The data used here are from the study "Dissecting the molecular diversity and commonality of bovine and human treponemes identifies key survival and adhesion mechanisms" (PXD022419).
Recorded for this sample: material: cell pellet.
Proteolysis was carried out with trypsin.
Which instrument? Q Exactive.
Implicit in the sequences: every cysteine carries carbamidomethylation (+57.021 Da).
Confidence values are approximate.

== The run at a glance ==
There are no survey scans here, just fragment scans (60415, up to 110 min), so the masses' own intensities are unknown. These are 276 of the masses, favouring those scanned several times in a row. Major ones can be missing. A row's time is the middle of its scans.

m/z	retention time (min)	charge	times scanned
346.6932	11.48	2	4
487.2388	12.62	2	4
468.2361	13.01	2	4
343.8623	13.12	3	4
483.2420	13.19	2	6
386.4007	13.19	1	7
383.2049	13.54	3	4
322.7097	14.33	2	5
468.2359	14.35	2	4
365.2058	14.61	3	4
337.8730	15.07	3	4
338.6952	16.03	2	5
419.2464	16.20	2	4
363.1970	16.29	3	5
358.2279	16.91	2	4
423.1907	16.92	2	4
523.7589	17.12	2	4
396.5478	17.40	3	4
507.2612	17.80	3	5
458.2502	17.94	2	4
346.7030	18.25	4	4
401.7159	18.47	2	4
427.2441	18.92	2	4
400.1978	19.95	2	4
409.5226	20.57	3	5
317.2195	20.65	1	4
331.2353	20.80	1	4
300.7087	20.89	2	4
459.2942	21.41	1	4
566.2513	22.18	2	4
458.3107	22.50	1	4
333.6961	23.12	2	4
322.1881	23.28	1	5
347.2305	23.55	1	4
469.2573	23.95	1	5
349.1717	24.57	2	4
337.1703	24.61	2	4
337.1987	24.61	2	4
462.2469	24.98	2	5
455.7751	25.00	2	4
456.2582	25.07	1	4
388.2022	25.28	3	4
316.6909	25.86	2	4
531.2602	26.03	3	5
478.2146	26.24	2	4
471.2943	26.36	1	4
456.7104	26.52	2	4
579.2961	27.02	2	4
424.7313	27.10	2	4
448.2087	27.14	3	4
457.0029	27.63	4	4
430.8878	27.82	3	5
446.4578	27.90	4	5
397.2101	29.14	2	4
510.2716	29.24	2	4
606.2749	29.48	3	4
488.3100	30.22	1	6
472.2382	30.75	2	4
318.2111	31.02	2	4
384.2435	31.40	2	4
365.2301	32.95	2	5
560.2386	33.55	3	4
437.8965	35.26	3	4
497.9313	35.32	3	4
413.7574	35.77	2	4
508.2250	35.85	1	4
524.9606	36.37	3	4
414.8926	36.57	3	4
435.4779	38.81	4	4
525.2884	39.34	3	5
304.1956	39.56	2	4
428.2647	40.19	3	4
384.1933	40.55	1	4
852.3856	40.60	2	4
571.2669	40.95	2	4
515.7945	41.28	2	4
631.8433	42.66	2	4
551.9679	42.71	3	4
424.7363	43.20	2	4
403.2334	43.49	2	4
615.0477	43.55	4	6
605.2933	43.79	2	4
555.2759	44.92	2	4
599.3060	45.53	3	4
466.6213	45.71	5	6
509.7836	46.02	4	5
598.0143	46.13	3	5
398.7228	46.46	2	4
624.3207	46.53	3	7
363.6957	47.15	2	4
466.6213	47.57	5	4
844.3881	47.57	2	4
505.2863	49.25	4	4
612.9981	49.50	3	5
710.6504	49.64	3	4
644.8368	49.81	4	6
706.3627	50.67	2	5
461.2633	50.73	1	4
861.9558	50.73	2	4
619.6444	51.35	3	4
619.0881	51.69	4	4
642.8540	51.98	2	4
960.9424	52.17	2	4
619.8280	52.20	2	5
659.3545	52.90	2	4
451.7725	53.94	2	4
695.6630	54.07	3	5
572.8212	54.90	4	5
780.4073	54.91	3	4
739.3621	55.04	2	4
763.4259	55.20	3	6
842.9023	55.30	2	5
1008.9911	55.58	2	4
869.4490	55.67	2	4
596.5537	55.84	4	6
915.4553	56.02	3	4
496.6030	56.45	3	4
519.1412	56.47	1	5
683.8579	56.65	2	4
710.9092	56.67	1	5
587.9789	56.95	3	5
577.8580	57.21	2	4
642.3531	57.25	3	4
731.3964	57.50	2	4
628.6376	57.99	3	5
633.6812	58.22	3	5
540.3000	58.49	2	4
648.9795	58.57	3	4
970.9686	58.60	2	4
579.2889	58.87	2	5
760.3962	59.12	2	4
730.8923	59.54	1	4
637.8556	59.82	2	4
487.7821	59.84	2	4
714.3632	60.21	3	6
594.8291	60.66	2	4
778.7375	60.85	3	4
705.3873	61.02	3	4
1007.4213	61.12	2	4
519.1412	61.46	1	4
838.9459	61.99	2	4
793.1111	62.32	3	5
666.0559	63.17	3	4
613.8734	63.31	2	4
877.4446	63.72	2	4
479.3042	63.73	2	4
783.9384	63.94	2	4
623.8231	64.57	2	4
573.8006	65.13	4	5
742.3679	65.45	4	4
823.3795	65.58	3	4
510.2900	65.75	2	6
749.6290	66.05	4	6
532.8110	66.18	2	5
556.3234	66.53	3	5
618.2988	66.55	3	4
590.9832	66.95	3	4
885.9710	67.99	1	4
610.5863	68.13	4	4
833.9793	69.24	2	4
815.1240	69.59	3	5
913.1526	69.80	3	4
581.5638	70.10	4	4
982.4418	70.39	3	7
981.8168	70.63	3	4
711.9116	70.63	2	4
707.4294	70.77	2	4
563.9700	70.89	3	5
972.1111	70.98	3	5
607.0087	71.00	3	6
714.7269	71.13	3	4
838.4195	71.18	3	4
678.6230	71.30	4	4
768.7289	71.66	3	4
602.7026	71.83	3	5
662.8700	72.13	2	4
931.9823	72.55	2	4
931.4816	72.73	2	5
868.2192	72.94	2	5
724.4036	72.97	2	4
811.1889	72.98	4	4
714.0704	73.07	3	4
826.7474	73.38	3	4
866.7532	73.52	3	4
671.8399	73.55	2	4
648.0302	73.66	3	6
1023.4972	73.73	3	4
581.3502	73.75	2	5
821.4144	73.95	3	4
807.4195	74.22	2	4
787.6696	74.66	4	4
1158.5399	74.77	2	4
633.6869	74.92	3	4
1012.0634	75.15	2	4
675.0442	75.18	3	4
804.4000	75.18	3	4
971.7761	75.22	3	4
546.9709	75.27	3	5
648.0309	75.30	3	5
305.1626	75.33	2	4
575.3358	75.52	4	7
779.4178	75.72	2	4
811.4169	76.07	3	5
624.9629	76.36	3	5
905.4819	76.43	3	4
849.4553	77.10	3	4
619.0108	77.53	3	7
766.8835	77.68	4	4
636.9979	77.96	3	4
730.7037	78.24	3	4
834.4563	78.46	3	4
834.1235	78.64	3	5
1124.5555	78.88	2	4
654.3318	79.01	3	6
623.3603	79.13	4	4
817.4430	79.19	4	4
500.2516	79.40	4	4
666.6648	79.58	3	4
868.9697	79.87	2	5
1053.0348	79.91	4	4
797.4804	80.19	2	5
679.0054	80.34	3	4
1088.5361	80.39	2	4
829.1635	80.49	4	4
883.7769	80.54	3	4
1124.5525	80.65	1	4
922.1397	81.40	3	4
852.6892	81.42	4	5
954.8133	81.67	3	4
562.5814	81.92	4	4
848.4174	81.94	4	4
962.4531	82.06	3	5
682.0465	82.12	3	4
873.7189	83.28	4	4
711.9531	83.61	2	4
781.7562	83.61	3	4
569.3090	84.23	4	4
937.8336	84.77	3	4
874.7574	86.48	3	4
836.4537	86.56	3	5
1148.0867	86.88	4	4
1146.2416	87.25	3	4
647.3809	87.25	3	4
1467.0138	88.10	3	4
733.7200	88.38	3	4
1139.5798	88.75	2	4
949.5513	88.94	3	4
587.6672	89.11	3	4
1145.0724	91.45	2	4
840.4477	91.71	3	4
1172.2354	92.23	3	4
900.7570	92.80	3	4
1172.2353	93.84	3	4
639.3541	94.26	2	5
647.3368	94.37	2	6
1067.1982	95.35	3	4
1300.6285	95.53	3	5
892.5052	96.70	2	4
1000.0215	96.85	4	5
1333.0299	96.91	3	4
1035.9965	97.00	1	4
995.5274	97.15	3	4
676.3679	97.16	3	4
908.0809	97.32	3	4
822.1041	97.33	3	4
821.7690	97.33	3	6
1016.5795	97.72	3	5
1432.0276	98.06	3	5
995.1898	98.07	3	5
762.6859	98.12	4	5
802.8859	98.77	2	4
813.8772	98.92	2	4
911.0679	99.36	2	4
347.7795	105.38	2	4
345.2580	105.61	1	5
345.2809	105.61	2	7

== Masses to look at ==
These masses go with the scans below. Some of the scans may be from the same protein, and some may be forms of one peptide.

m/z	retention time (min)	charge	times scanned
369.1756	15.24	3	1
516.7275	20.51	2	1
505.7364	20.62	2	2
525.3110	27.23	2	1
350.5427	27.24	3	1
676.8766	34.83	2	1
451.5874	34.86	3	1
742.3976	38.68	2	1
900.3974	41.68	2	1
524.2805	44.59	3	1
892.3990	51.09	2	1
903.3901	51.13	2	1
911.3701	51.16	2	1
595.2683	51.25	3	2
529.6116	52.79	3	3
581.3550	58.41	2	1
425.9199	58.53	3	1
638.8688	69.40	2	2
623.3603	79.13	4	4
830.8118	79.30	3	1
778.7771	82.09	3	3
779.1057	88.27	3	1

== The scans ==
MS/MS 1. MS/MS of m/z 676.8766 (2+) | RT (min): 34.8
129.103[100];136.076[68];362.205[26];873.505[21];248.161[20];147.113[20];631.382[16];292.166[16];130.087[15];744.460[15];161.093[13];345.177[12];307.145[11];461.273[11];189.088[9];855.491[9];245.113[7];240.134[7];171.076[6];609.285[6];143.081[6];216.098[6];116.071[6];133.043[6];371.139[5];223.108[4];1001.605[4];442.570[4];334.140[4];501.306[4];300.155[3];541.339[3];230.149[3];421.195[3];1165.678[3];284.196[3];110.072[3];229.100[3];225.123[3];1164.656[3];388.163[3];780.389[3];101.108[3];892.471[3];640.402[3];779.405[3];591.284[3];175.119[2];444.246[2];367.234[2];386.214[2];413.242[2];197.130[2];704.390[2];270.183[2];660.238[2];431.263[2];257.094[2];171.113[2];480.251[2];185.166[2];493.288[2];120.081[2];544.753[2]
Sequence: TSYKELGLVNTK
Certainty: very strong
From: Class II fructose-1,6-bisphosphate aldolase (fba, A0A0B7GVL6, Treponema phagedenis)
Fragment matches: 101.11: K immonium | 129.10: y1-H2O | 130.09: y1-NH3 | 136.08: Y immonium | 147.11: y1 | 161.09: a2 | 171.08: b2-H2O | 171.11: internal-LG | 189.09: b2 | 216.10: internal-NT | 230.15: y2-H2O | 248.16: y2 | 270.18: internal-GLV | 284.20: internal-LGL | 292.17: internal-YK | 300.16: internal-ELG | 334.14: b3-H2O | 345.18: y3-NH3 | 362.21: y3 | 413.24: internal-ELGL | 444.25: y4-NH3 | 461.27: y4 | 480.25: b4 | 501.31: y9++ | 591.28: b5-H2O | 609.29: b5 | 631.38: y6 | 744.46: y7 | 779.41: b7 | 855.49: y8-H2O | 873.51: y8 | 892.47: b8 | 1001.61: y9 | 1164.66: y10

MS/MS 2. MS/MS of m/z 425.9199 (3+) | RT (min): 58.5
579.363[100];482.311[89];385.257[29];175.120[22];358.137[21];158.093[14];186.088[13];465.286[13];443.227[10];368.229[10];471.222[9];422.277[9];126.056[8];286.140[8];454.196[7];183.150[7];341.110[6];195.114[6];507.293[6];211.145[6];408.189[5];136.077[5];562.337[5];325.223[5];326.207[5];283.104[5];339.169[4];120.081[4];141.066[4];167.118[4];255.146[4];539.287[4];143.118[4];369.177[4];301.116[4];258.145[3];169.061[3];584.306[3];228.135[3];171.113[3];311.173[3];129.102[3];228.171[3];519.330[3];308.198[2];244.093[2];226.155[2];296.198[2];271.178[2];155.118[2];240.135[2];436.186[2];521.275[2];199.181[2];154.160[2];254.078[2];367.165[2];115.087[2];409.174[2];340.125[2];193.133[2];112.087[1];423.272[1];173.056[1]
Sequence: NADGILIPPPLR
Certainty: very strong
From: Class II fructose-1,6-bisphosphate aldolase (fba, A0A0B7GVL6, Treponema phagedenis)
Fragment matches: 112.09: R-NH3 immonium | 143.12: internal-GI-CO | 158.09: a2 | 167.12: internal-PP-CO | 169.06: b2-NH3 | 171.11: internal-GI | 173.06: internal-DG | 175.12: y1 | 183.15: internal-IP-CO | 186.09: b2 | 193.13: y3++ | 195.11: internal-PP | 211.15: internal-IP | 244.09: internal-ADG | 271.18: y2-NH3 | 283.10: b3-H2O | 286.14: internal-DGI | 301.12: b3 | 308.20: internal-IPP | 340.13: b4-H2O | 341.11: b4-NH3 | 358.14: b4 | 368.23: y3-NH3 | 385.26: y3 | 443.23: a5 | 454.20: b5-NH3 | 465.29: y4-NH3 | 471.22: b5 | 482.31: y4 | 562.34: y5-NH3 | 579.36: y5 | 584.31: b6

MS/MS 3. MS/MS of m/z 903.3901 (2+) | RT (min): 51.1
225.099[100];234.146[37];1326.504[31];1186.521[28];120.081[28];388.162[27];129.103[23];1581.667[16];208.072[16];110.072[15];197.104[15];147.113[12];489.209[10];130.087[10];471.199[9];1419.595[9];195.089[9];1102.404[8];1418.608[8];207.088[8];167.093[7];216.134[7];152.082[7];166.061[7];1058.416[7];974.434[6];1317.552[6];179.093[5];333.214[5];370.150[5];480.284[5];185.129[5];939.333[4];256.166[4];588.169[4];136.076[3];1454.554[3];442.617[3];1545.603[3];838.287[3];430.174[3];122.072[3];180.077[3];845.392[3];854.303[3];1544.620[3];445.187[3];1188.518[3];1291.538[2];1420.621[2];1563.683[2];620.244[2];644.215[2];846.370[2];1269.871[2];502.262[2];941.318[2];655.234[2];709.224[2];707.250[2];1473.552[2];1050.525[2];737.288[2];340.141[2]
Sequence: SHYTMPDEVEDFVSK and a sodium ion in place of a proton (+21.982 Da), position not fixed by the fragments
Certainty: strong
From: Class II fructose-1,6-bisphosphate aldolase (fba, A0A0B7GVL6, Treponema phagedenis)
Fragment matches: 110.07: H immonium | 120.08: F immonium | 129.10: y1-H2O | 130.09: y1-NH3 | 136.08: Y immonium | 147.11: y1 | 197.10: a2 | 207.09: b2-H2O | 216.13: y2-H2O | 225.10: b2 | 234.15: y2 | 333.21: y3 | 370.15: b3-H2O | 388.16: b3 | 471.20: b4-H2O | 480.28: y4 | 489.21: b4 | 620.24: b5 | 707.25: internal-PDEVE(na)D | 737.29: b12++ | 845.39: y7 | 974.43: y8 | 1186.52: y10 | 1317.55: y11 | 1326.50: b11 | 1418.61: y12 | 1473.55: b12 | 1563.68: y13-H2O | 1581.67: y13

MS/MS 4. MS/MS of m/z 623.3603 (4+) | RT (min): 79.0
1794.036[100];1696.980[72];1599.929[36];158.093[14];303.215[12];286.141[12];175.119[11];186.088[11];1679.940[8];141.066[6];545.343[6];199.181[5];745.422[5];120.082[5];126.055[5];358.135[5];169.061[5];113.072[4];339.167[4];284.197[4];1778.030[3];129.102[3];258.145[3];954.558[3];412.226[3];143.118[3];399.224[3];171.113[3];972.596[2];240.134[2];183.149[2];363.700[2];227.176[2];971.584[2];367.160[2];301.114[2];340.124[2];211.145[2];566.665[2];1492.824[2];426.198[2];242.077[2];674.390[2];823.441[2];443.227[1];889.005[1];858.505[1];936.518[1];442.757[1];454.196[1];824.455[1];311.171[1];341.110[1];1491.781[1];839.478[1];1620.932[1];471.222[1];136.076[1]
Relative to scan 2, the neutral mass is about 1214.67 Da heavier. The peaks in common include that scan's b2, b3, b4, b5 and y1. Shifted by that mass: that scan's y3 to 1599.93 (y13 here), y4 to 1696.98 (y14 here), y5 to 1794.04 (y15 here).
Sequence: NADGILIPPPLRFDILAEIEKR
Certainty: very strong
From: Class II fructose-1,6-bisphosphate aldolase (fba, A0A0B7GVL6, Treponema phagedenis)
Fragment matches: 120.08: F immonium | 143.12: internal-GI-CO | 158.09: a2 | 169.06: b2-NH3 | 171.11: internal-GI | 175.12: y1 | 183.15: internal-IP-CO | 186.09: b2 | 199.18: internal-IL-CO | 211.15: internal-IP | 227.18: internal-IL | 240.13: internal-EK-H2O | 258.15: internal-EK | 284.20: internal-GIL | 286.14: internal-DGI | 301.11: b3 | 303.22: y2 | 340.12: b4-H2O | 341.11: b4-NH3 | 358.14: b4 | 399.22: internal-DGIL | 443.23: a5 | 454.20: b5-NH3 | 471.22: b5 | 545.34: y4 | 674.39: y5 | 745.42: y6 | 858.51: y7 | 889.01: y15-NH3++ | 954.56: y8-NH3 | 971.58: y8 | 1599.93: y13 | 1679.94: y14-NH3 | 1696.98: y14 | 1794.04: y15

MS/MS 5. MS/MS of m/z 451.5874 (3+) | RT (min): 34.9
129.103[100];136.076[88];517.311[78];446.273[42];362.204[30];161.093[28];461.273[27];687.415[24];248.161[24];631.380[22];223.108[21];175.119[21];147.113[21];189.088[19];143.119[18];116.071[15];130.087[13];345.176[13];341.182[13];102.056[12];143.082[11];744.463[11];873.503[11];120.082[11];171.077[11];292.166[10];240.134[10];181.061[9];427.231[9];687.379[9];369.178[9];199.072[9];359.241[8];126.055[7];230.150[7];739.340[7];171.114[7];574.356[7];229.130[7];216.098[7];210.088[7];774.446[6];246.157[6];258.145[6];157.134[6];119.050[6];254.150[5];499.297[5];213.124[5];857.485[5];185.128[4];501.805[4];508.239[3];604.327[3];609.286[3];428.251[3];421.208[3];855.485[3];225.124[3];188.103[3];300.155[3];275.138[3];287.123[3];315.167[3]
The same neutral mass as scan 1, in a different charge state and at about the same time. Recurring here: that scan's b5, y1, y2, y3, y4, y6, y7 and y8.
Sequence: TSYKELGLVNTK
Certainty: very strong
From: Class II fructose-1,6-bisphosphate aldolase (fba, A0A0B7GVL6, Treponema phagedenis)
Fragment matches: 102.06: E immonium | 116.07: y2-NH3++ | 129.10: y1-H2O | 130.09: y1-NH3 | 136.08: Y immonium | 147.11: y1 | 161.09: a2 | 171.08: b2-H2O | 189.09: b2 | 230.15: y2-H2O | 248.16: y2 | 300.16: internal-ELG | 315.17: internal-VNT | 345.18: y3-NH3 | 362.20: y3 | 421.21: internal-YKE | 428.25: y8-H2O++ | 461.27: y4 | 508.24: internal-SYKE | 574.36: y5 | 609.29: b5 | 631.38: y6 | 744.46: y7 | 855.49: y8-H2O | 873.50: y8
Probable second peptide in the scan: ESGLASLAR (2+, m/z 452.25): 175.12: y1 | 246.16: y2 | 359.24: y3 | 446.27: y4 | 517.31: y5 | 687.42: y7 | 774.45: y8

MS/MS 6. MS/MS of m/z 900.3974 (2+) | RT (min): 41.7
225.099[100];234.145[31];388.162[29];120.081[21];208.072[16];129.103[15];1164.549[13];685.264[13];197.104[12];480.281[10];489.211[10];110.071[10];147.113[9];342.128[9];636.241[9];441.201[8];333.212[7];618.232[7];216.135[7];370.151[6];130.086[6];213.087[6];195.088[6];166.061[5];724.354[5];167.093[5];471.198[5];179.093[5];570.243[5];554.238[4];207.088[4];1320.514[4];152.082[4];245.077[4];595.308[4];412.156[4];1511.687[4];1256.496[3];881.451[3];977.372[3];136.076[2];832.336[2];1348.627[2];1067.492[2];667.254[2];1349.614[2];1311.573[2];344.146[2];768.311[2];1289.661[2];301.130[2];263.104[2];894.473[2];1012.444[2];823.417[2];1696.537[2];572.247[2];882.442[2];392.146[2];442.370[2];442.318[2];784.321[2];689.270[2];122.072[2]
Compared with scan 3, the neutral mass is about 5.99 Da lighter. Recurring here: that scan's b2, b3, b4, y1, y2, y3 and y4. Moved by the same mass: scan 3's b11 to 1320.51, y11 to 1311.57.
Sequence: SHYTM(ox)PDEVEDFVSK
Certainty: very strong
From: Class II fructose-1,6-bisphosphate aldolase (fba, A0A0B7GVL6, Treponema phagedenis)
Fragment matches: 110.07: H immonium | 120.08: F immonium | 129.10: y1-H2O | 130.09: y1-NH3 | 136.08: Y immonium | 147.11: y1 | 197.10: a2 | 207.09: b2-H2O | 213.09: internal-PD | 216.14: y2-H2O | 225.10: b2 | 234.15: y2 | 245.08: internal-DE | 263.10: internal-DF | 301.13: internal-HY | 333.21: y3 | 342.13: internal-PDE | 344.15: internal-DEV | 370.15: b3-H2O | 388.16: b3 | 392.15: internal-EDF | 412.16: internal-YTM(ox) | 441.20: internal-PDEV | 471.20: b4-H2O | 480.28: y4 | 489.21: b4 | 570.24: internal-PDEVE | 572.25: b5-CH4SO | 595.31: y5 | 618.23: b5-H2O | 636.24: b5 | 685.26: internal-PDEVED | 724.35: y6 | 823.42: y7 | 977.37: b8 | 1012.44: b9-CH4SO | 1067.49: y9 | 1164.55: y10 | 1311.57: y11 | 1320.51: b11 | 1348.63: y12-CH4SO | 1511.69: y13-CH4SO

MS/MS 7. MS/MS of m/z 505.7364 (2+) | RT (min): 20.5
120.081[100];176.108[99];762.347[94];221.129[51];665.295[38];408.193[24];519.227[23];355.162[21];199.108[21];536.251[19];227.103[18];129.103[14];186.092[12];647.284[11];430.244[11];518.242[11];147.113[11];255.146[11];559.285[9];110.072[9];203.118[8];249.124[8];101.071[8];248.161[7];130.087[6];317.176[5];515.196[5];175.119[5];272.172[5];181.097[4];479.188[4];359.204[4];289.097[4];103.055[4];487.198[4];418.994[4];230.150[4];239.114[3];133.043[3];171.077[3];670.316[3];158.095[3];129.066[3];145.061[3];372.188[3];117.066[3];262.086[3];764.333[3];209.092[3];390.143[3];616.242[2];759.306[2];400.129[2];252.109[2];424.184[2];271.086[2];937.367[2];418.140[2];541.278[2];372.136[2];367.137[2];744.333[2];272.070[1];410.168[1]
Sequence: FTPEQCTK
Certainty: very strong
From: Class II fructose-1,6-bisphosphate aldolase (fba, A0A0B7GVL6, Treponema phagedenis)
Fragment matches: 101.07: Q immonium | 120.08: F immonium | 129.10: y1-H2O | 130.09: y1-NH3 | 133.04: C(cam) immonium | 147.11: y1 | 181.10: internal-TP-H2O | 199.11: internal-TP | 209.09: internal-PE-H2O | 221.13: a2 | 227.10: internal-PE | 230.15: y2-H2O | 248.16: y2 | 249.12: b2 | 262.09: internal-CT | 289.10: internal-QC | 355.16: internal-PEQ | 372.14: internal-QCT-H2O | 390.14: internal-QCT | 400.13: internal-EQC-H2O | 408.19: y3 | 418.14: internal-EQC | 515.20: internal-PEQC | 518.24: y4-H2O | 519.23: y4-NH3 | 536.25: y4 | 616.24: internal-PEQCT | 647.28: y5-H2O | 665.30: y5 | 744.33: y6-H2O | 762.35: y6

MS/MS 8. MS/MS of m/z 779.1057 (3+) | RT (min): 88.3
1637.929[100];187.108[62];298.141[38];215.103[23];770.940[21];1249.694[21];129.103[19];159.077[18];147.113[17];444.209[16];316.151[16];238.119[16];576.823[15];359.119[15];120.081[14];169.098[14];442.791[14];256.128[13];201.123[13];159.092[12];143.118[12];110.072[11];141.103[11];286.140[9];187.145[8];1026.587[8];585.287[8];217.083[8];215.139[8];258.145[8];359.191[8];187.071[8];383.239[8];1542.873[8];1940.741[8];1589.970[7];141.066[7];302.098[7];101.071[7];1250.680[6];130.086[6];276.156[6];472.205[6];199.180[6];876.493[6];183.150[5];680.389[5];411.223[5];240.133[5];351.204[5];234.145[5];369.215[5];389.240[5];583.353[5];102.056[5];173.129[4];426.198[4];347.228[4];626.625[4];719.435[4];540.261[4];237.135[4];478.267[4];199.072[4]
Sequence: N(deam)ADGILIPPPLRFDILAEIEK
Certainty: very strong
From: Class II fructose-1,6-bisphosphate aldolase (fba, A0A0B7GVL6, Treponema phagedenis)
Fragment matches: 102.06: E immonium | 120.08: F immonium | 129.10: y1-H2O | 130.09: y1-NH3 | 147.11: y1 | 159.08: a2 | 187.07: b2 | 258.15: y2-H2O | 276.16: y2 | 286.14: internal-DGI | 302.10: b3 | 359.12: b4 | 389.24: y3 | 444.21: a5 | 472.21: b5 | 585.29: b6 | 770.94: y13++ | 1637.93: y14

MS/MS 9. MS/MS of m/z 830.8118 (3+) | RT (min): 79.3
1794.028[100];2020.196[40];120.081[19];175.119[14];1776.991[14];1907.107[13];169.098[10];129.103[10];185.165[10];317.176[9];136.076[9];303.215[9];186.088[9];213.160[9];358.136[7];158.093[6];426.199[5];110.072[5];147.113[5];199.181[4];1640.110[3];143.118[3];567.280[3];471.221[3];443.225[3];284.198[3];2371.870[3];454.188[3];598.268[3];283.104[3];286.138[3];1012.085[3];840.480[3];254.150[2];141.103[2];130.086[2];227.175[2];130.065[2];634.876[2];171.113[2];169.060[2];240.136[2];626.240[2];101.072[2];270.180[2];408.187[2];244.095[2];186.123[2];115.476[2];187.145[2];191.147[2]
Same neutral mass as scan 4, at another charge and at about the same time. Shared peaks include that scan's b2, b4, b5, y1, y2 and y15.
Sequence: NADGILIPPPLRFDILAEIEKR
Certainty: strong
From: Class II fructose-1,6-bisphosphate aldolase (fba, A0A0B7GVL6, Treponema phagedenis)
Fragment matches: 120.08: F immonium | 143.12: internal-GI-CO | 158.09: a2 | 169.06: b2-NH3 | 171.11: internal-GI | 175.12: y1 | 186.09: b2 | 199.18: internal-IL-CO | 227.18: internal-IL | 244.10: internal-ADG | 283.10: b3-H2O | 284.20: internal-GIL | 286.14: internal-DGI | 303.22: y2 | 358.14: b4 | 443.23: a5 | 471.22: b5 | 567.28: b6-NH3 | 1776.99: y15-NH3 | 1794.03: y15 | 1907.11: y16 | 2020.20: y17

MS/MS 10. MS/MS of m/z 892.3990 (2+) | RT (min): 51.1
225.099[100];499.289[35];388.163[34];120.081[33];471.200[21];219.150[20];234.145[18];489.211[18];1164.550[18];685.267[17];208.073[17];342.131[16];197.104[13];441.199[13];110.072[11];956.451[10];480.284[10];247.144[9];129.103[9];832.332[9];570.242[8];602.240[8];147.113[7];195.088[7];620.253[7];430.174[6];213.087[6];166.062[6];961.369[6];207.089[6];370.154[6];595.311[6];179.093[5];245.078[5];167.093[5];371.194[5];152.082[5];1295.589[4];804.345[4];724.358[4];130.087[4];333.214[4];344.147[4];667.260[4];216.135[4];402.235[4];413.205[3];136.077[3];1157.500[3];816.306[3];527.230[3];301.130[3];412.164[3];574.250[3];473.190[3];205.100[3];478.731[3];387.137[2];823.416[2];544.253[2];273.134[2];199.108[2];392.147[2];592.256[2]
Against scan 6, this peptide measures about 16.00 Da lighter. The peaks in common include that scan's y1, y2, y3, y4, y5, y6, y7 and y10. Shifted by that mass: that scan's b5 to 620.25, b8 to 961.37, y11 to 1295.59.
Sequence: SHYTMPDEVEDFVSK
Certainty: very strong
From: Class II fructose-1,6-bisphosphate aldolase (fba, A0A0B7GVL6, Treponema phagedenis)
Fragment matches: 110.07: H immonium | 120.08: F immonium | 129.10: y1-H2O | 130.09: y1-NH3 | 136.08: Y immonium | 147.11: y1 | 197.10: a2 | 207.09: b2-H2O | 213.09: internal-PD | 216.14: y2-H2O | 219.15: internal-FV-CO | 225.10: b2 | 234.15: y2 | 245.08: internal-DE | 247.14: internal-FV | 273.13: internal-HY-CO | 301.13: internal-HY | 333.21: y3 | 342.13: internal-PDE | 344.15: internal-DEV | 370.15: b3-H2O | 388.16: b3 | 392.15: internal-EDF | 441.20: internal-PDEV | 471.20: b4-H2O | 473.19: internal-DEVE | 480.28: y4 | 489.21: b4 | 570.24: internal-PDEVE | 592.26: a5 | 595.31: y5 | 602.24: b5-H2O | 620.25: b5 | 685.27: internal-PDEVED | 724.36: y6 | 823.42: y7 | 832.33: b7 | 961.37: b8 | 1164.55: y10 | 1295.59: y11

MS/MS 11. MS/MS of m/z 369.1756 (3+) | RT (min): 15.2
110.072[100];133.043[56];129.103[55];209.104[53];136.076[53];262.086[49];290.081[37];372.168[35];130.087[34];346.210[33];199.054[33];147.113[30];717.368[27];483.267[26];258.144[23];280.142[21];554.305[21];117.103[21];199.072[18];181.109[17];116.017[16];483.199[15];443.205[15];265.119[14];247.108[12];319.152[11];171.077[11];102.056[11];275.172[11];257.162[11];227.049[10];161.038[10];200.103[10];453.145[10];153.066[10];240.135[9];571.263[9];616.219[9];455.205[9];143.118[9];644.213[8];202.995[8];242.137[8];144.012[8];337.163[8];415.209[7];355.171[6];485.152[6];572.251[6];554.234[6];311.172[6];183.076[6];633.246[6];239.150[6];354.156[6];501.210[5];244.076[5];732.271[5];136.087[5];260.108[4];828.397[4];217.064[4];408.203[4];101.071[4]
Sequence: VCEYAHAQK
Certainty: very strong
From: Class II fructose-1,6-bisphosphate aldolase (fba, A0A0B7GVL6, Treponema phagedenis)
Fragment matches: 101.07: Q immonium | 102.06: E immonium | 110.07: H immonium | 129.10: y1-H2O | 130.09: y1-NH3 | 133.04: C(cam) immonium | 136.08: Y immonium | 147.11: y1 | 242.14: y4++ | 257.16: y2-H2O | 258.14: y2-NH3 | 260.11: b2 | 275.17: y2 | 280.14: internal-AHA | 337.16: internal-HAQ | 346.21: y3 | 372.17: internal-YAH | 443.21: internal-YAHA | 453.15: internal-CEY | 483.27: y4 | 501.21: internal-EYAH | 554.31: y5 | 717.37: y6 | 828.40: y7-H2O

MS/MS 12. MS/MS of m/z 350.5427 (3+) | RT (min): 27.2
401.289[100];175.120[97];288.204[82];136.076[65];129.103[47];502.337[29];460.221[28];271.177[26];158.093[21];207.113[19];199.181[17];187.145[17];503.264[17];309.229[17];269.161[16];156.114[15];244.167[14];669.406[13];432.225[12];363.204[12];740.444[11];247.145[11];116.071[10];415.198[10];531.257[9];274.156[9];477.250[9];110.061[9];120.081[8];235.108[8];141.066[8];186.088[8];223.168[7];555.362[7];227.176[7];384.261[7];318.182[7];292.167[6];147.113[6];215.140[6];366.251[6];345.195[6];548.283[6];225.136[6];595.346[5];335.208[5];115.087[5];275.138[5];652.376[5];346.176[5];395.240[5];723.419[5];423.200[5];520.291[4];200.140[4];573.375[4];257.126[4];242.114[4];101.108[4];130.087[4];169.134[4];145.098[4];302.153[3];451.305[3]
Sequence: KYANATLLR
Certainty: very strong
From: Class II fructose-1,6-bisphosphate aldolase (fba, A0A0B7GVL6, Treponema phagedenis)
Fragment matches: 101.11: a1 | 136.08: Y immonium | 158.09: y1-NH3 | 175.12: y1 | 186.09: internal-AN | 187.15: internal-TL-CO | 199.18: internal-LL-CO | 207.11: internal-YA-CO | 215.14: internal-TL | 227.18: internal-LL | 235.11: internal-YA | 257.13: internal-ANA | 271.18: y2-NH3 | 274.16: b2-H2O | 275.14: b2-NH3 | 288.20: y2 | 292.17: b2 | 335.21: a3 | 345.20: b3-H2O | 346.18: b3-NH3 | 363.20: b3 | 384.26: y3-NH3 | 401.29: y3 | 460.22: b4-NH3 | 477.25: b4 | 502.34: y4 | 520.29: a5 | 531.26: b5-NH3 | 548.28: b5 | 555.36: y5-H2O | 573.38: y5 | 669.41: y6-H2O | 740.44: y7-H2O

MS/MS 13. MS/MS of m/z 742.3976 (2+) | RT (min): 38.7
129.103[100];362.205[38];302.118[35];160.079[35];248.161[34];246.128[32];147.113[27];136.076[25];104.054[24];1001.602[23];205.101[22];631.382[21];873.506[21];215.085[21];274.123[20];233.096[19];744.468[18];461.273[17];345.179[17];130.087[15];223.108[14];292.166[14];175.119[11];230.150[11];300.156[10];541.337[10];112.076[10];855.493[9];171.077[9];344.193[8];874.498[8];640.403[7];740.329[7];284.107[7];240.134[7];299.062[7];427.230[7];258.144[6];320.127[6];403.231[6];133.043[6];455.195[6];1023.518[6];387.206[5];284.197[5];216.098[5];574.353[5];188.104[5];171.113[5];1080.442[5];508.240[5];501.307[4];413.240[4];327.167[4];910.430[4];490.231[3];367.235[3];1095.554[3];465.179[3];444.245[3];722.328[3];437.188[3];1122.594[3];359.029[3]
Against scan 5, the neutral mass is about 131.04 Da heavier. The peaks in common include scan 5's y1, y2, y3, y4, y5, y6, y7 and y8. Shifted by that mass: scan 5's b2 to 320.13 (b3 here), b5 to 740.33 (b6 here).
Sequence: MTSYKELGLVNTK
Certainty: very strong
From: Class II fructose-1,6-bisphosphate aldolase (fba, A0A0B7GVL6, Treponema phagedenis)
Fragment matches: 104.05: M immonium | 129.10: y1-H2O | 130.09: y1-NH3 | 136.08: Y immonium | 147.11: y1 | 171.11: internal-LG | 188.10: internal-NT-CO | 205.10: a2 | 215.09: b2-H2O | 216.10: internal-NT | 230.15: y2-H2O | 233.10: b2 | 240.13: internal-KE-H2O | 248.16: y2 | 258.14: internal-KE | 284.20: internal-LGL | 292.17: internal-YK | 300.16: internal-ELG | 302.12: b3-H2O | 320.13: b3 | 344.19: y3-H2O | 345.18: y3-NH3 | 362.21: y3 | 413.24: internal-ELGL | 444.25: y4-NH3 | 461.27: y4 | 465.18: b4-H2O | 501.31: y9++ | 508.24: internal-SYKE | 574.35: y5 | 631.38: y6 | 722.33: b6-H2O | 740.33: b6 | 744.47: y7 | 855.49: y8-H2O | 873.51: y8 | 910.43: b8 | 1001.60: y9 | 1023.52: b9 | 1122.59: b10

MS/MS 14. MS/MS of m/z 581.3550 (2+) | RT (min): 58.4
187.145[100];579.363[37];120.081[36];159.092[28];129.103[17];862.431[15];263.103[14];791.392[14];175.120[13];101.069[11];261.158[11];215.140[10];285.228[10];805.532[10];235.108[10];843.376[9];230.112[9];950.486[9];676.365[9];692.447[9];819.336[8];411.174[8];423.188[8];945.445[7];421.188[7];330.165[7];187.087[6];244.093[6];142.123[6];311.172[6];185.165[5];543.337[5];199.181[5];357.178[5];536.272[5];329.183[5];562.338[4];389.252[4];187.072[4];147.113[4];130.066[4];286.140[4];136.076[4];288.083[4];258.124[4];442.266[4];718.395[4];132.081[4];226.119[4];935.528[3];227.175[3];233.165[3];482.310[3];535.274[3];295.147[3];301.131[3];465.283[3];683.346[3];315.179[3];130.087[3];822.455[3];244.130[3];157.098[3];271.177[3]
Against scan 2, this peptide measures about 114.04 Da lighter. Recurring here: scan 2's y1, y4 and y5. Moved by the same mass: scan 2's b3 to 187.07 (b2 here), b4 to 244.09 (b3 here), b5 to 357.18 (b4 here).
Sequence: ADGILIPPPLR
Certainty: very strong
From: Class II fructose-1,6-bisphosphate aldolase (fba, A0A0B7GVL6, Treponema phagedenis)
Fragment matches: 175.12: y1 | 187.07: b2 | 244.09: b3 | 271.18: y2-NH3 | 329.18: a4 | 357.18: b4 | 465.28: y4-NH3 | 482.31: y4 | 562.34: y5-NH3 | 579.36: y5 | 692.45: y6 | 805.53: y7

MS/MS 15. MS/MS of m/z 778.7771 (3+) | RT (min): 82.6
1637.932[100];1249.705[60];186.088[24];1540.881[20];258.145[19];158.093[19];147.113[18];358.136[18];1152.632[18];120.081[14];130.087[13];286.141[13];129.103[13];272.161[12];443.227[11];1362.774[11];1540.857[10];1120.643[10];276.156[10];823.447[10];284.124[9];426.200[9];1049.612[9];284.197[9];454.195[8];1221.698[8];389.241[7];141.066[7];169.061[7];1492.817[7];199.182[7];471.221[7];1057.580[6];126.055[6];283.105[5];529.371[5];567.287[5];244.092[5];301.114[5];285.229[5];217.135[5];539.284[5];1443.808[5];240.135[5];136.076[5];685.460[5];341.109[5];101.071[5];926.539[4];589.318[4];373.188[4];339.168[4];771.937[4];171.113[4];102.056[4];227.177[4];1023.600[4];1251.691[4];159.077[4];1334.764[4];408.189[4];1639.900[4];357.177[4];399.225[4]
Against scan 8, the neutral mass is about 0.99 Da lighter. Recurring here: scan 8's y1, y2, y3 and y14. Moved by the same mass: scan 8's b2 to 186.09, b3 to 301.11, b4 to 358.14, b5 to 471.22.
Sequence: NADGILIPPPLRFDILAEIEK
Certainty: very strong
From: Class II fructose-1,6-bisphosphate aldolase (fba, A0A0B7GVL6, Treponema phagedenis)
Fragment matches: 102.06: E immonium | 120.08: F immonium | 129.10: y1-H2O | 130.09: y1-NH3 | 147.11: y1 | 158.09: a2 | 169.06: b2-NH3 | 171.11: internal-GI | 186.09: b2 | 199.18: internal-IL-CO | 227.18: internal-IL | 244.09: internal-ADG | 258.15: y2-H2O | 276.16: y2 | 283.11: b3-H2O | 284.20: internal-GIL | 286.14: internal-DGI | 301.11: b3 | 341.11: b4-NH3 | 357.18: internal-ADGI | 358.14: b4 | 389.24: y3 | 399.23: internal-DGIL | 443.23: a5 | 454.20: b5-NH3 | 471.22: b5 | 589.32: y5 | 1443.81: y12 | 1540.88: y13 | 1637.93: y14

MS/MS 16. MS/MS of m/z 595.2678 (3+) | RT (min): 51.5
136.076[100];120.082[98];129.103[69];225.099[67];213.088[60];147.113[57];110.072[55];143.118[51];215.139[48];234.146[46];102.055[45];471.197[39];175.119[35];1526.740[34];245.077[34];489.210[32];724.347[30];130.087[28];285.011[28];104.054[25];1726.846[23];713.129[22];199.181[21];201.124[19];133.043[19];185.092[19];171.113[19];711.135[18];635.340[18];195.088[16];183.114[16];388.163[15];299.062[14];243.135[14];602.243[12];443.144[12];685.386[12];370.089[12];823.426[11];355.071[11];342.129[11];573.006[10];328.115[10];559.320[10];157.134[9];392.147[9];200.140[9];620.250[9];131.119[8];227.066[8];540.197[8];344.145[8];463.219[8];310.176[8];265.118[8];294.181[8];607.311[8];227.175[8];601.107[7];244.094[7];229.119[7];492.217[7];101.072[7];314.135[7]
Same neutral mass as scan 10, in a different charge state and at about the same time. Recurring here: that scan's b2, b3, b4, b5, y1, y2, y6 and y7.
Sequence: SHYTMPDEVEDFVSK
Certainty: very strong
From: Class II fructose-1,6-bisphosphate aldolase (fba, A0A0B7GVL6, Treponema phagedenis)
Fragment matches: 102.06: E immonium | 104.05: M immonium | 110.07: H immonium | 120.08: F immonium | 129.10: y1-H2O | 130.09: y1-NH3 | 136.08: Y immonium | 147.11: y1 | 185.09: internal-PD-CO | 201.12: internal-EV-CO | 213.09: internal-PD | 225.10: b2 | 227.07: internal-DE-H2O | 229.12: internal-EV | 234.15: y2 | 245.08: internal-DE | 265.12: internal-YT | 342.13: internal-PDE | 344.15: internal-DEV | 388.16: b3 | 392.15: internal-EDF | 471.20: b4-H2O | 489.21: b4 | 602.24: b5-H2O | 620.25: b5 | 724.35: y6 | 823.43: y7

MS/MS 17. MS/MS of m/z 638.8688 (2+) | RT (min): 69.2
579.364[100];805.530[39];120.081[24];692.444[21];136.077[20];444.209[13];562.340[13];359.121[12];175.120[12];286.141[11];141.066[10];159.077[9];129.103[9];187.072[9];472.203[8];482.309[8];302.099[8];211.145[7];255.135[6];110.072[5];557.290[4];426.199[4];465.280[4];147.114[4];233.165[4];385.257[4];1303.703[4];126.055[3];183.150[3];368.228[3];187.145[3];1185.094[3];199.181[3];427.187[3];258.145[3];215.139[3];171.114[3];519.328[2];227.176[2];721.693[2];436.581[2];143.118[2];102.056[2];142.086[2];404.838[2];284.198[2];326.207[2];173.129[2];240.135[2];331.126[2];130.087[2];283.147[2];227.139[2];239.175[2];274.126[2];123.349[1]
Compared with scan 2, this peptide measures about 0.99 Da heavier. Recurring here: that scan's y1, y3, y4 and y5. Shifted by that mass: that scan's b2 to 187.07, b3 to 302.10, b4 to 359.12, b5 to 472.20.
Sequence: N(deam)ADGILIPPPLR
Certainty: very strong
From: Class II fructose-1,6-bisphosphate aldolase (fba, A0A0B7GVL6, Treponema phagedenis)
Fragment matches: 143.12: internal-GI-CO | 159.08: a2 | 171.11: internal-GI | 175.12: y1 | 183.15: internal-IP-CO | 187.07: b2 | 199.18: internal-IL-CO | 211.15: internal-IP | 227.18: internal-IL | 284.20: internal-GIL | 286.14: internal-DGI | 302.10: b3 | 331.13: a4 | 359.12: b4 | 368.23: y3-NH3 | 385.26: y3 | 444.21: a5 | 465.28: y4-NH3 | 472.20: b5 | 482.31: y4 | 562.34: y5-NH3 | 579.36: y5 | 692.44: y6 | 805.53: y7

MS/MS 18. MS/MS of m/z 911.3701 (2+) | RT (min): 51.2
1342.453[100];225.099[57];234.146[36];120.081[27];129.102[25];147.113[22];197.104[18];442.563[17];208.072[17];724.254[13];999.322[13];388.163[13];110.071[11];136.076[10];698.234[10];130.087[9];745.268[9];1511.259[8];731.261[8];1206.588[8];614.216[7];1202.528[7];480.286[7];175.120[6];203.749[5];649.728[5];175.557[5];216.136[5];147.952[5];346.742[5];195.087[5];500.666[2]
Compared with scan 10, the neutral mass is about 37.94 Da heavier. Recurring here: scan 10's b2, b3, y1, y2 and y4. Moved by the same mass: that scan's b8 to 999.32.
Sequence: SHYTMPDEVEDFVSK with a calcium ion in place of two protons (+37.947 Da); the site is not settled
Certainty: strong
From: Class II fructose-1,6-bisphosphate aldolase (fba, A0A0B7GVL6, Treponema phagedenis)
Fragment matches: 110.07: H immonium | 120.08: F immonium | 129.10: y1-H2O | 130.09: y1-NH3 | 136.08: Y immonium | 147.11: y1 | 197.10: a2 | 216.14: y2-H2O | 225.10: b2 | 234.15: y2 | 388.16: b3 | 480.29: y4 | 614.22: b10++ | 745.27: b12++ | 999.32: b8 | 1342.45: b11

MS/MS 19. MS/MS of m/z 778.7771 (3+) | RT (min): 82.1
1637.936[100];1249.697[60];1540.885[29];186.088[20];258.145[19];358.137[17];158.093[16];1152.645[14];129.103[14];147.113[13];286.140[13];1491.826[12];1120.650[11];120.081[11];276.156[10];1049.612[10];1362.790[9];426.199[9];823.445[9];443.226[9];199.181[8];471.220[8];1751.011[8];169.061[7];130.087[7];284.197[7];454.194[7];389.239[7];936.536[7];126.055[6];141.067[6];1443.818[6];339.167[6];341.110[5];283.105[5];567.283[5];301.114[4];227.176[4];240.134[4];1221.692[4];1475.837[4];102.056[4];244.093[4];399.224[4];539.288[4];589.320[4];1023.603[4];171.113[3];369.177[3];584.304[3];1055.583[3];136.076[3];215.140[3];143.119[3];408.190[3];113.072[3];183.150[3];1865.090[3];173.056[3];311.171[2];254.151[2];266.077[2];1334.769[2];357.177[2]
The same precursor as scan 15 and at about the same time. The peaks in common include scan 15's b5, y1, y2, y3, y5, y12, y13 and y14.
Sequence: NADGILIPPPLRFDILAEIEK
Certainty: very strong
From: Class II fructose-1,6-bisphosphate aldolase (fba, A0A0B7GVL6, Treponema phagedenis)
Fragment matches: 102.06: E immonium | 120.08: F immonium | 129.10: y1-H2O | 130.09: y1-NH3 | 143.12: internal-GI-CO | 147.11: y1 | 158.09: a2 | 169.06: b2-NH3 | 171.11: internal-GI | 173.06: internal-DG | 186.09: b2 | 199.18: internal-IL-CO | 227.18: internal-IL | 244.09: internal-ADG | 258.15: y2-H2O | 276.16: y2 | 283.11: b3-H2O | 284.20: internal-GIL | 286.14: internal-DGI | 301.11: b3 | 341.11: b4-NH3 | 357.18: internal-ADGI | 358.14: b4 | 389.24: y3 | 399.22: internal-DGIL | 443.23: a5 | 454.19: b5-NH3 | 471.22: b5 | 567.28: b6-NH3 | 584.30: b6 | 589.32: y5 | 1443.82: y12 | 1540.89: y13 | 1637.94: y14 | 1751.01: y15

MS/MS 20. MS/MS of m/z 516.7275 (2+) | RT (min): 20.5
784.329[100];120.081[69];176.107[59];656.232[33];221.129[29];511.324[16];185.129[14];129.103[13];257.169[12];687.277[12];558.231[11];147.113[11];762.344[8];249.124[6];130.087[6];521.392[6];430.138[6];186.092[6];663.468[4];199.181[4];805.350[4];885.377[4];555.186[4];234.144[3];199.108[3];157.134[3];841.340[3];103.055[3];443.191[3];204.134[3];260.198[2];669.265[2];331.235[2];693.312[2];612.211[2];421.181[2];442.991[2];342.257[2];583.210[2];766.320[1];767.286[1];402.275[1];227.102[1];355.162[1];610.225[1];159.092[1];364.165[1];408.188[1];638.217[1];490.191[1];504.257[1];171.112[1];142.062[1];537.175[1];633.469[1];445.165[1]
Against scan 7, this peptide measures about 21.98 Da heavier. Shared peaks include scan 7's b2, y1 and y3. Shifted by that mass: scan 7's y5 to 687.28, y6 to 784.33.
Sequence: FTPEQCTK, carrying a sodium ion in place of a proton (+21.982 Da) at an undetermined site
Certainty: strong
From: Class II fructose-1,6-bisphosphate aldolase (fba, A0A0B7GVL6, Treponema phagedenis)
Fragment matches: 120.08: F immonium | 129.10: y1-H2O | 130.09: y1-NH3 | 147.11: y1 | 171.11: internal-TP-CO | 199.11: internal-TP | 221.13: a2 | 249.12: b2 | 408.19: y3 | 443.19: y7++ | 537.18: internal-PE(na)QC | 669.27: y5-H2O | 687.28: y5 | 766.32: y6-H2O | 767.29: b6-H2O | 784.33: y6 | 885.38: y7

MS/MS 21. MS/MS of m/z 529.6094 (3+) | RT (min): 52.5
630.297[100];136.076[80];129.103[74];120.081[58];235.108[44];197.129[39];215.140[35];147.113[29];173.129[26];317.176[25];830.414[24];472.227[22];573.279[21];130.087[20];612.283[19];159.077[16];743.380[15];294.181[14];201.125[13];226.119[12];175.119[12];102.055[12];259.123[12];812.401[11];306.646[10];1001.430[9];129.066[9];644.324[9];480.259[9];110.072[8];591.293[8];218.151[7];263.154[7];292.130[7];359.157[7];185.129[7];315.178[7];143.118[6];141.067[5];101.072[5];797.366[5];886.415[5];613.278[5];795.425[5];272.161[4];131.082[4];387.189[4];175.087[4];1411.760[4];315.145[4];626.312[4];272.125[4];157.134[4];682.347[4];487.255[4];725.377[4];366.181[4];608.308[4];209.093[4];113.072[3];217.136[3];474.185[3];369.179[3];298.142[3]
Sequence: TGVDSLAISIGTSH(ox)GR
Certainty: moderate
From: Class II fructose-1,6-bisphosphate aldolase (fba, A0A0B7GVL6, Treponema phagedenis), if the peptide is right
Fragment matches: 110.07: H immonium | 131.08: a2 | 141.07: b2-H2O | 159.08: b2 | 175.12: y1 | 272.13: internal-GVD | 272.16: internal-SLA | 306.65: y6-H2O++ | 359.16: internal-GVDS | 387.19: internal-DSLA | 472.23: y4 | 612.28: y6-H2O | 626.31: b7-H2O | 630.30: y6 | 644.32: b7 | 725.38: y7-H2O | 743.38: y7 | 812.40: y8-H2O | 830.41: y8

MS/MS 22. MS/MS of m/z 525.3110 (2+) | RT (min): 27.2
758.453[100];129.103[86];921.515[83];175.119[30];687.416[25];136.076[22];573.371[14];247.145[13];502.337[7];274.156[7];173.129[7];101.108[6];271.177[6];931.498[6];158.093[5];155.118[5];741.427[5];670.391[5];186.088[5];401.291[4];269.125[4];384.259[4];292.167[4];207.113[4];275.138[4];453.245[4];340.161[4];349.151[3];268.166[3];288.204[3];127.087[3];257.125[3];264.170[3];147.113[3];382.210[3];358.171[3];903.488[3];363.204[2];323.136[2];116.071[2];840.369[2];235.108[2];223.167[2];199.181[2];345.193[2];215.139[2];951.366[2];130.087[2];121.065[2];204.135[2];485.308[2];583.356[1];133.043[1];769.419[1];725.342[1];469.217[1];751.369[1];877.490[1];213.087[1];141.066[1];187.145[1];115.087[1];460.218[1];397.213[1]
Same neutral mass as scan 12, in a different charge state and at about the same time. Recurring here: that scan's b2, b3, y1, y2, y3, y4 and y5.
Sequence: KYANATLLR
Certainty: very strong
From: Class II fructose-1,6-bisphosphate aldolase (fba, A0A0B7GVL6, Treponema phagedenis)
Fragment matches: 101.11: a1 | 136.08: Y immonium | 158.09: y1-NH3 | 175.12: y1 | 186.09: internal-AN | 187.15: internal-TL-CO | 207.11: internal-YA-CO | 215.14: internal-TL | 235.11: internal-YA | 257.13: internal-ANA | 264.17: a2 | 271.18: y2-NH3 | 274.16: b2-H2O | 275.14: b2-NH3 | 288.20: y2 | 292.17: b2 | 345.19: b3-H2O | 349.15: internal-YAN | 358.17: internal-ANAT | 363.20: b3 | 384.26: y3-NH3 | 401.29: y3 | 460.22: b4-NH3 | 485.31: y4-NH3 | 502.34: y4 | 573.37: y5 | 670.39: y6-NH3 | 687.42: y6 | 741.43: y7-NH3 | 758.45: y7 | 921.52: y8

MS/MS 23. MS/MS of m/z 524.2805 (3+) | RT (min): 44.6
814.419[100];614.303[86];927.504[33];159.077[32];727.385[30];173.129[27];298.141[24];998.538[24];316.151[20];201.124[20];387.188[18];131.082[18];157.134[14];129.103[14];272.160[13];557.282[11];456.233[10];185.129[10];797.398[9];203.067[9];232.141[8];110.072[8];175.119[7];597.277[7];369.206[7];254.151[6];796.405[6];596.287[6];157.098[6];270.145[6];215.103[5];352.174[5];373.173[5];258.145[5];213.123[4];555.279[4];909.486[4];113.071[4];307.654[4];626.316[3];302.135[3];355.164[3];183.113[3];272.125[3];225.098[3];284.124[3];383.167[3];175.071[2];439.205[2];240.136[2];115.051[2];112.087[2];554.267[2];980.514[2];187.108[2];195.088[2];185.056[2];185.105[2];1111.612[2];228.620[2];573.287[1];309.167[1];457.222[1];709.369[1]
Sequence: TGVDSLAISIGTSHGR
Certainty: very strong
From: Class II fructose-1,6-bisphosphate aldolase (fba, A0A0B7GVL6, Treponema phagedenis)
Fragment matches: 110.07: H immonium | 112.09: R-NH3 immonium | 129.10: internal-GV-CO | 131.08: a2 | 157.10: internal-GV | 157.13: internal-LA-CO | 159.08: b2 | 173.13: internal-SL-CO | 175.07: internal-DS-CO | 175.12: y1 | 183.11: internal-SL-H2O | 185.06: internal-DS-H2O | 185.11: y3++ | 185.13: internal-LA | 187.11: internal-VD-CO | 195.09: internal-HG | 201.12: internal-SL | 203.07: internal-DS | 215.10: internal-VD | 225.10: internal-SH | 228.62: y4++ | 232.14: y2 | 240.14: b3-H2O | 254.15: internal-SLA-H2O | 258.15: b3 | 272.13: internal-GVD | 272.16: internal-SLA | 284.12: internal-VDS-H2O | 298.14: internal-DSL-H2O | 302.14: internal-VDS | 307.65: y6++ | 316.15: internal-DSL | 352.17: y3-NH3 | 355.16: b4-H2O | 373.17: b4 | 383.17: internal-GTSH | 387.19: internal-DSLA | 439.21: y4-NH3 | 456.23: y4 | 555.28: b6-H2O | 557.28: y5 | 573.29: b6 | 596.29: y6-H2O | 597.28: y6-NH3 | 614.30: y6 | 626.32: b7-H2O | 709.37: y7-H2O | 727.39: y7 | 796.41: y8-H2O | 797.40: y8-NH3 | 814.42: y8 | 909.49: y9-H2O | 927.50: y9 | 998.54: y10

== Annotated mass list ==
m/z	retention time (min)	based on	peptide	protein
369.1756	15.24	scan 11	VCEYAHAQK	fba
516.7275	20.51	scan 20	FTPEQCTK, carrying a sodium ion in place of a proton (+21.982 Da) at an undetermined site	fba
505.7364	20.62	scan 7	FTPEQCTK	fba
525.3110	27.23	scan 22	KYANATLLR	fba
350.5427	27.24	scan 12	KYANATLLR	fba
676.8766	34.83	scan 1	TSYKELGLVNTK	fba
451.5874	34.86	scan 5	TSYKELGLVNTK	fba
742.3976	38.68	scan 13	MTSYKELGLVNTK	fba
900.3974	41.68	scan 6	SHYTM(ox)PDEVEDFVSK	fba
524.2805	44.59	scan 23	TGVDSLAISIGTSHGR	fba
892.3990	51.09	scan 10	SHYTMPDEVEDFVSK	fba
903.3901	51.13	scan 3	SHYTMPDEVEDFVSK with a sodium ion in place of a proton (+21.982 Da) (unlocalised)	fba
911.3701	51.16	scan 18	SHYTMPDEVEDFVSK with a calcium ion in place of two protons (+37.947 Da); the site is not settled	fba
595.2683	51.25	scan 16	SHYTMPDEVEDFVSK	fba
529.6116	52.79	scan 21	TGVDSLAISIGTSH(ox)GR (uncertain)	fba, if the peptide is right
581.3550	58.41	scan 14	ADGILIPPPLR	fba
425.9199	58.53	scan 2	NADGILIPPPLR	fba
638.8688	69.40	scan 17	N(deam)ADGILIPPPLR	fba
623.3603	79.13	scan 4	NADGILIPPPLRFDILAEIEKR	fba
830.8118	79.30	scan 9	NADGILIPPPLRFDILAEIEKR	fba
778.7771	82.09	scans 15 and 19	NADGILIPPPLRFDILAEIEK	fba
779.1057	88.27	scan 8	N(deam)ADGILIPPPLRFDILAEIEK	fba

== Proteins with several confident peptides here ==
- Scans 1, 2, 3, 4, 5, 6, 7, 8, 9, 10, 11, 12, 13, 14, 15, 16, 17, 18, 19, 20, 22 and 23: 11 peptides of Class II fructose-1,6-bisphosphate aldolase (fba, A0A0B7GVL6, Treponema phagedenis). These scans cover residues 1-13, 61-69, 131-139, 163-193 and 196-225 of its 332 residues. Scan 21 may belong here too.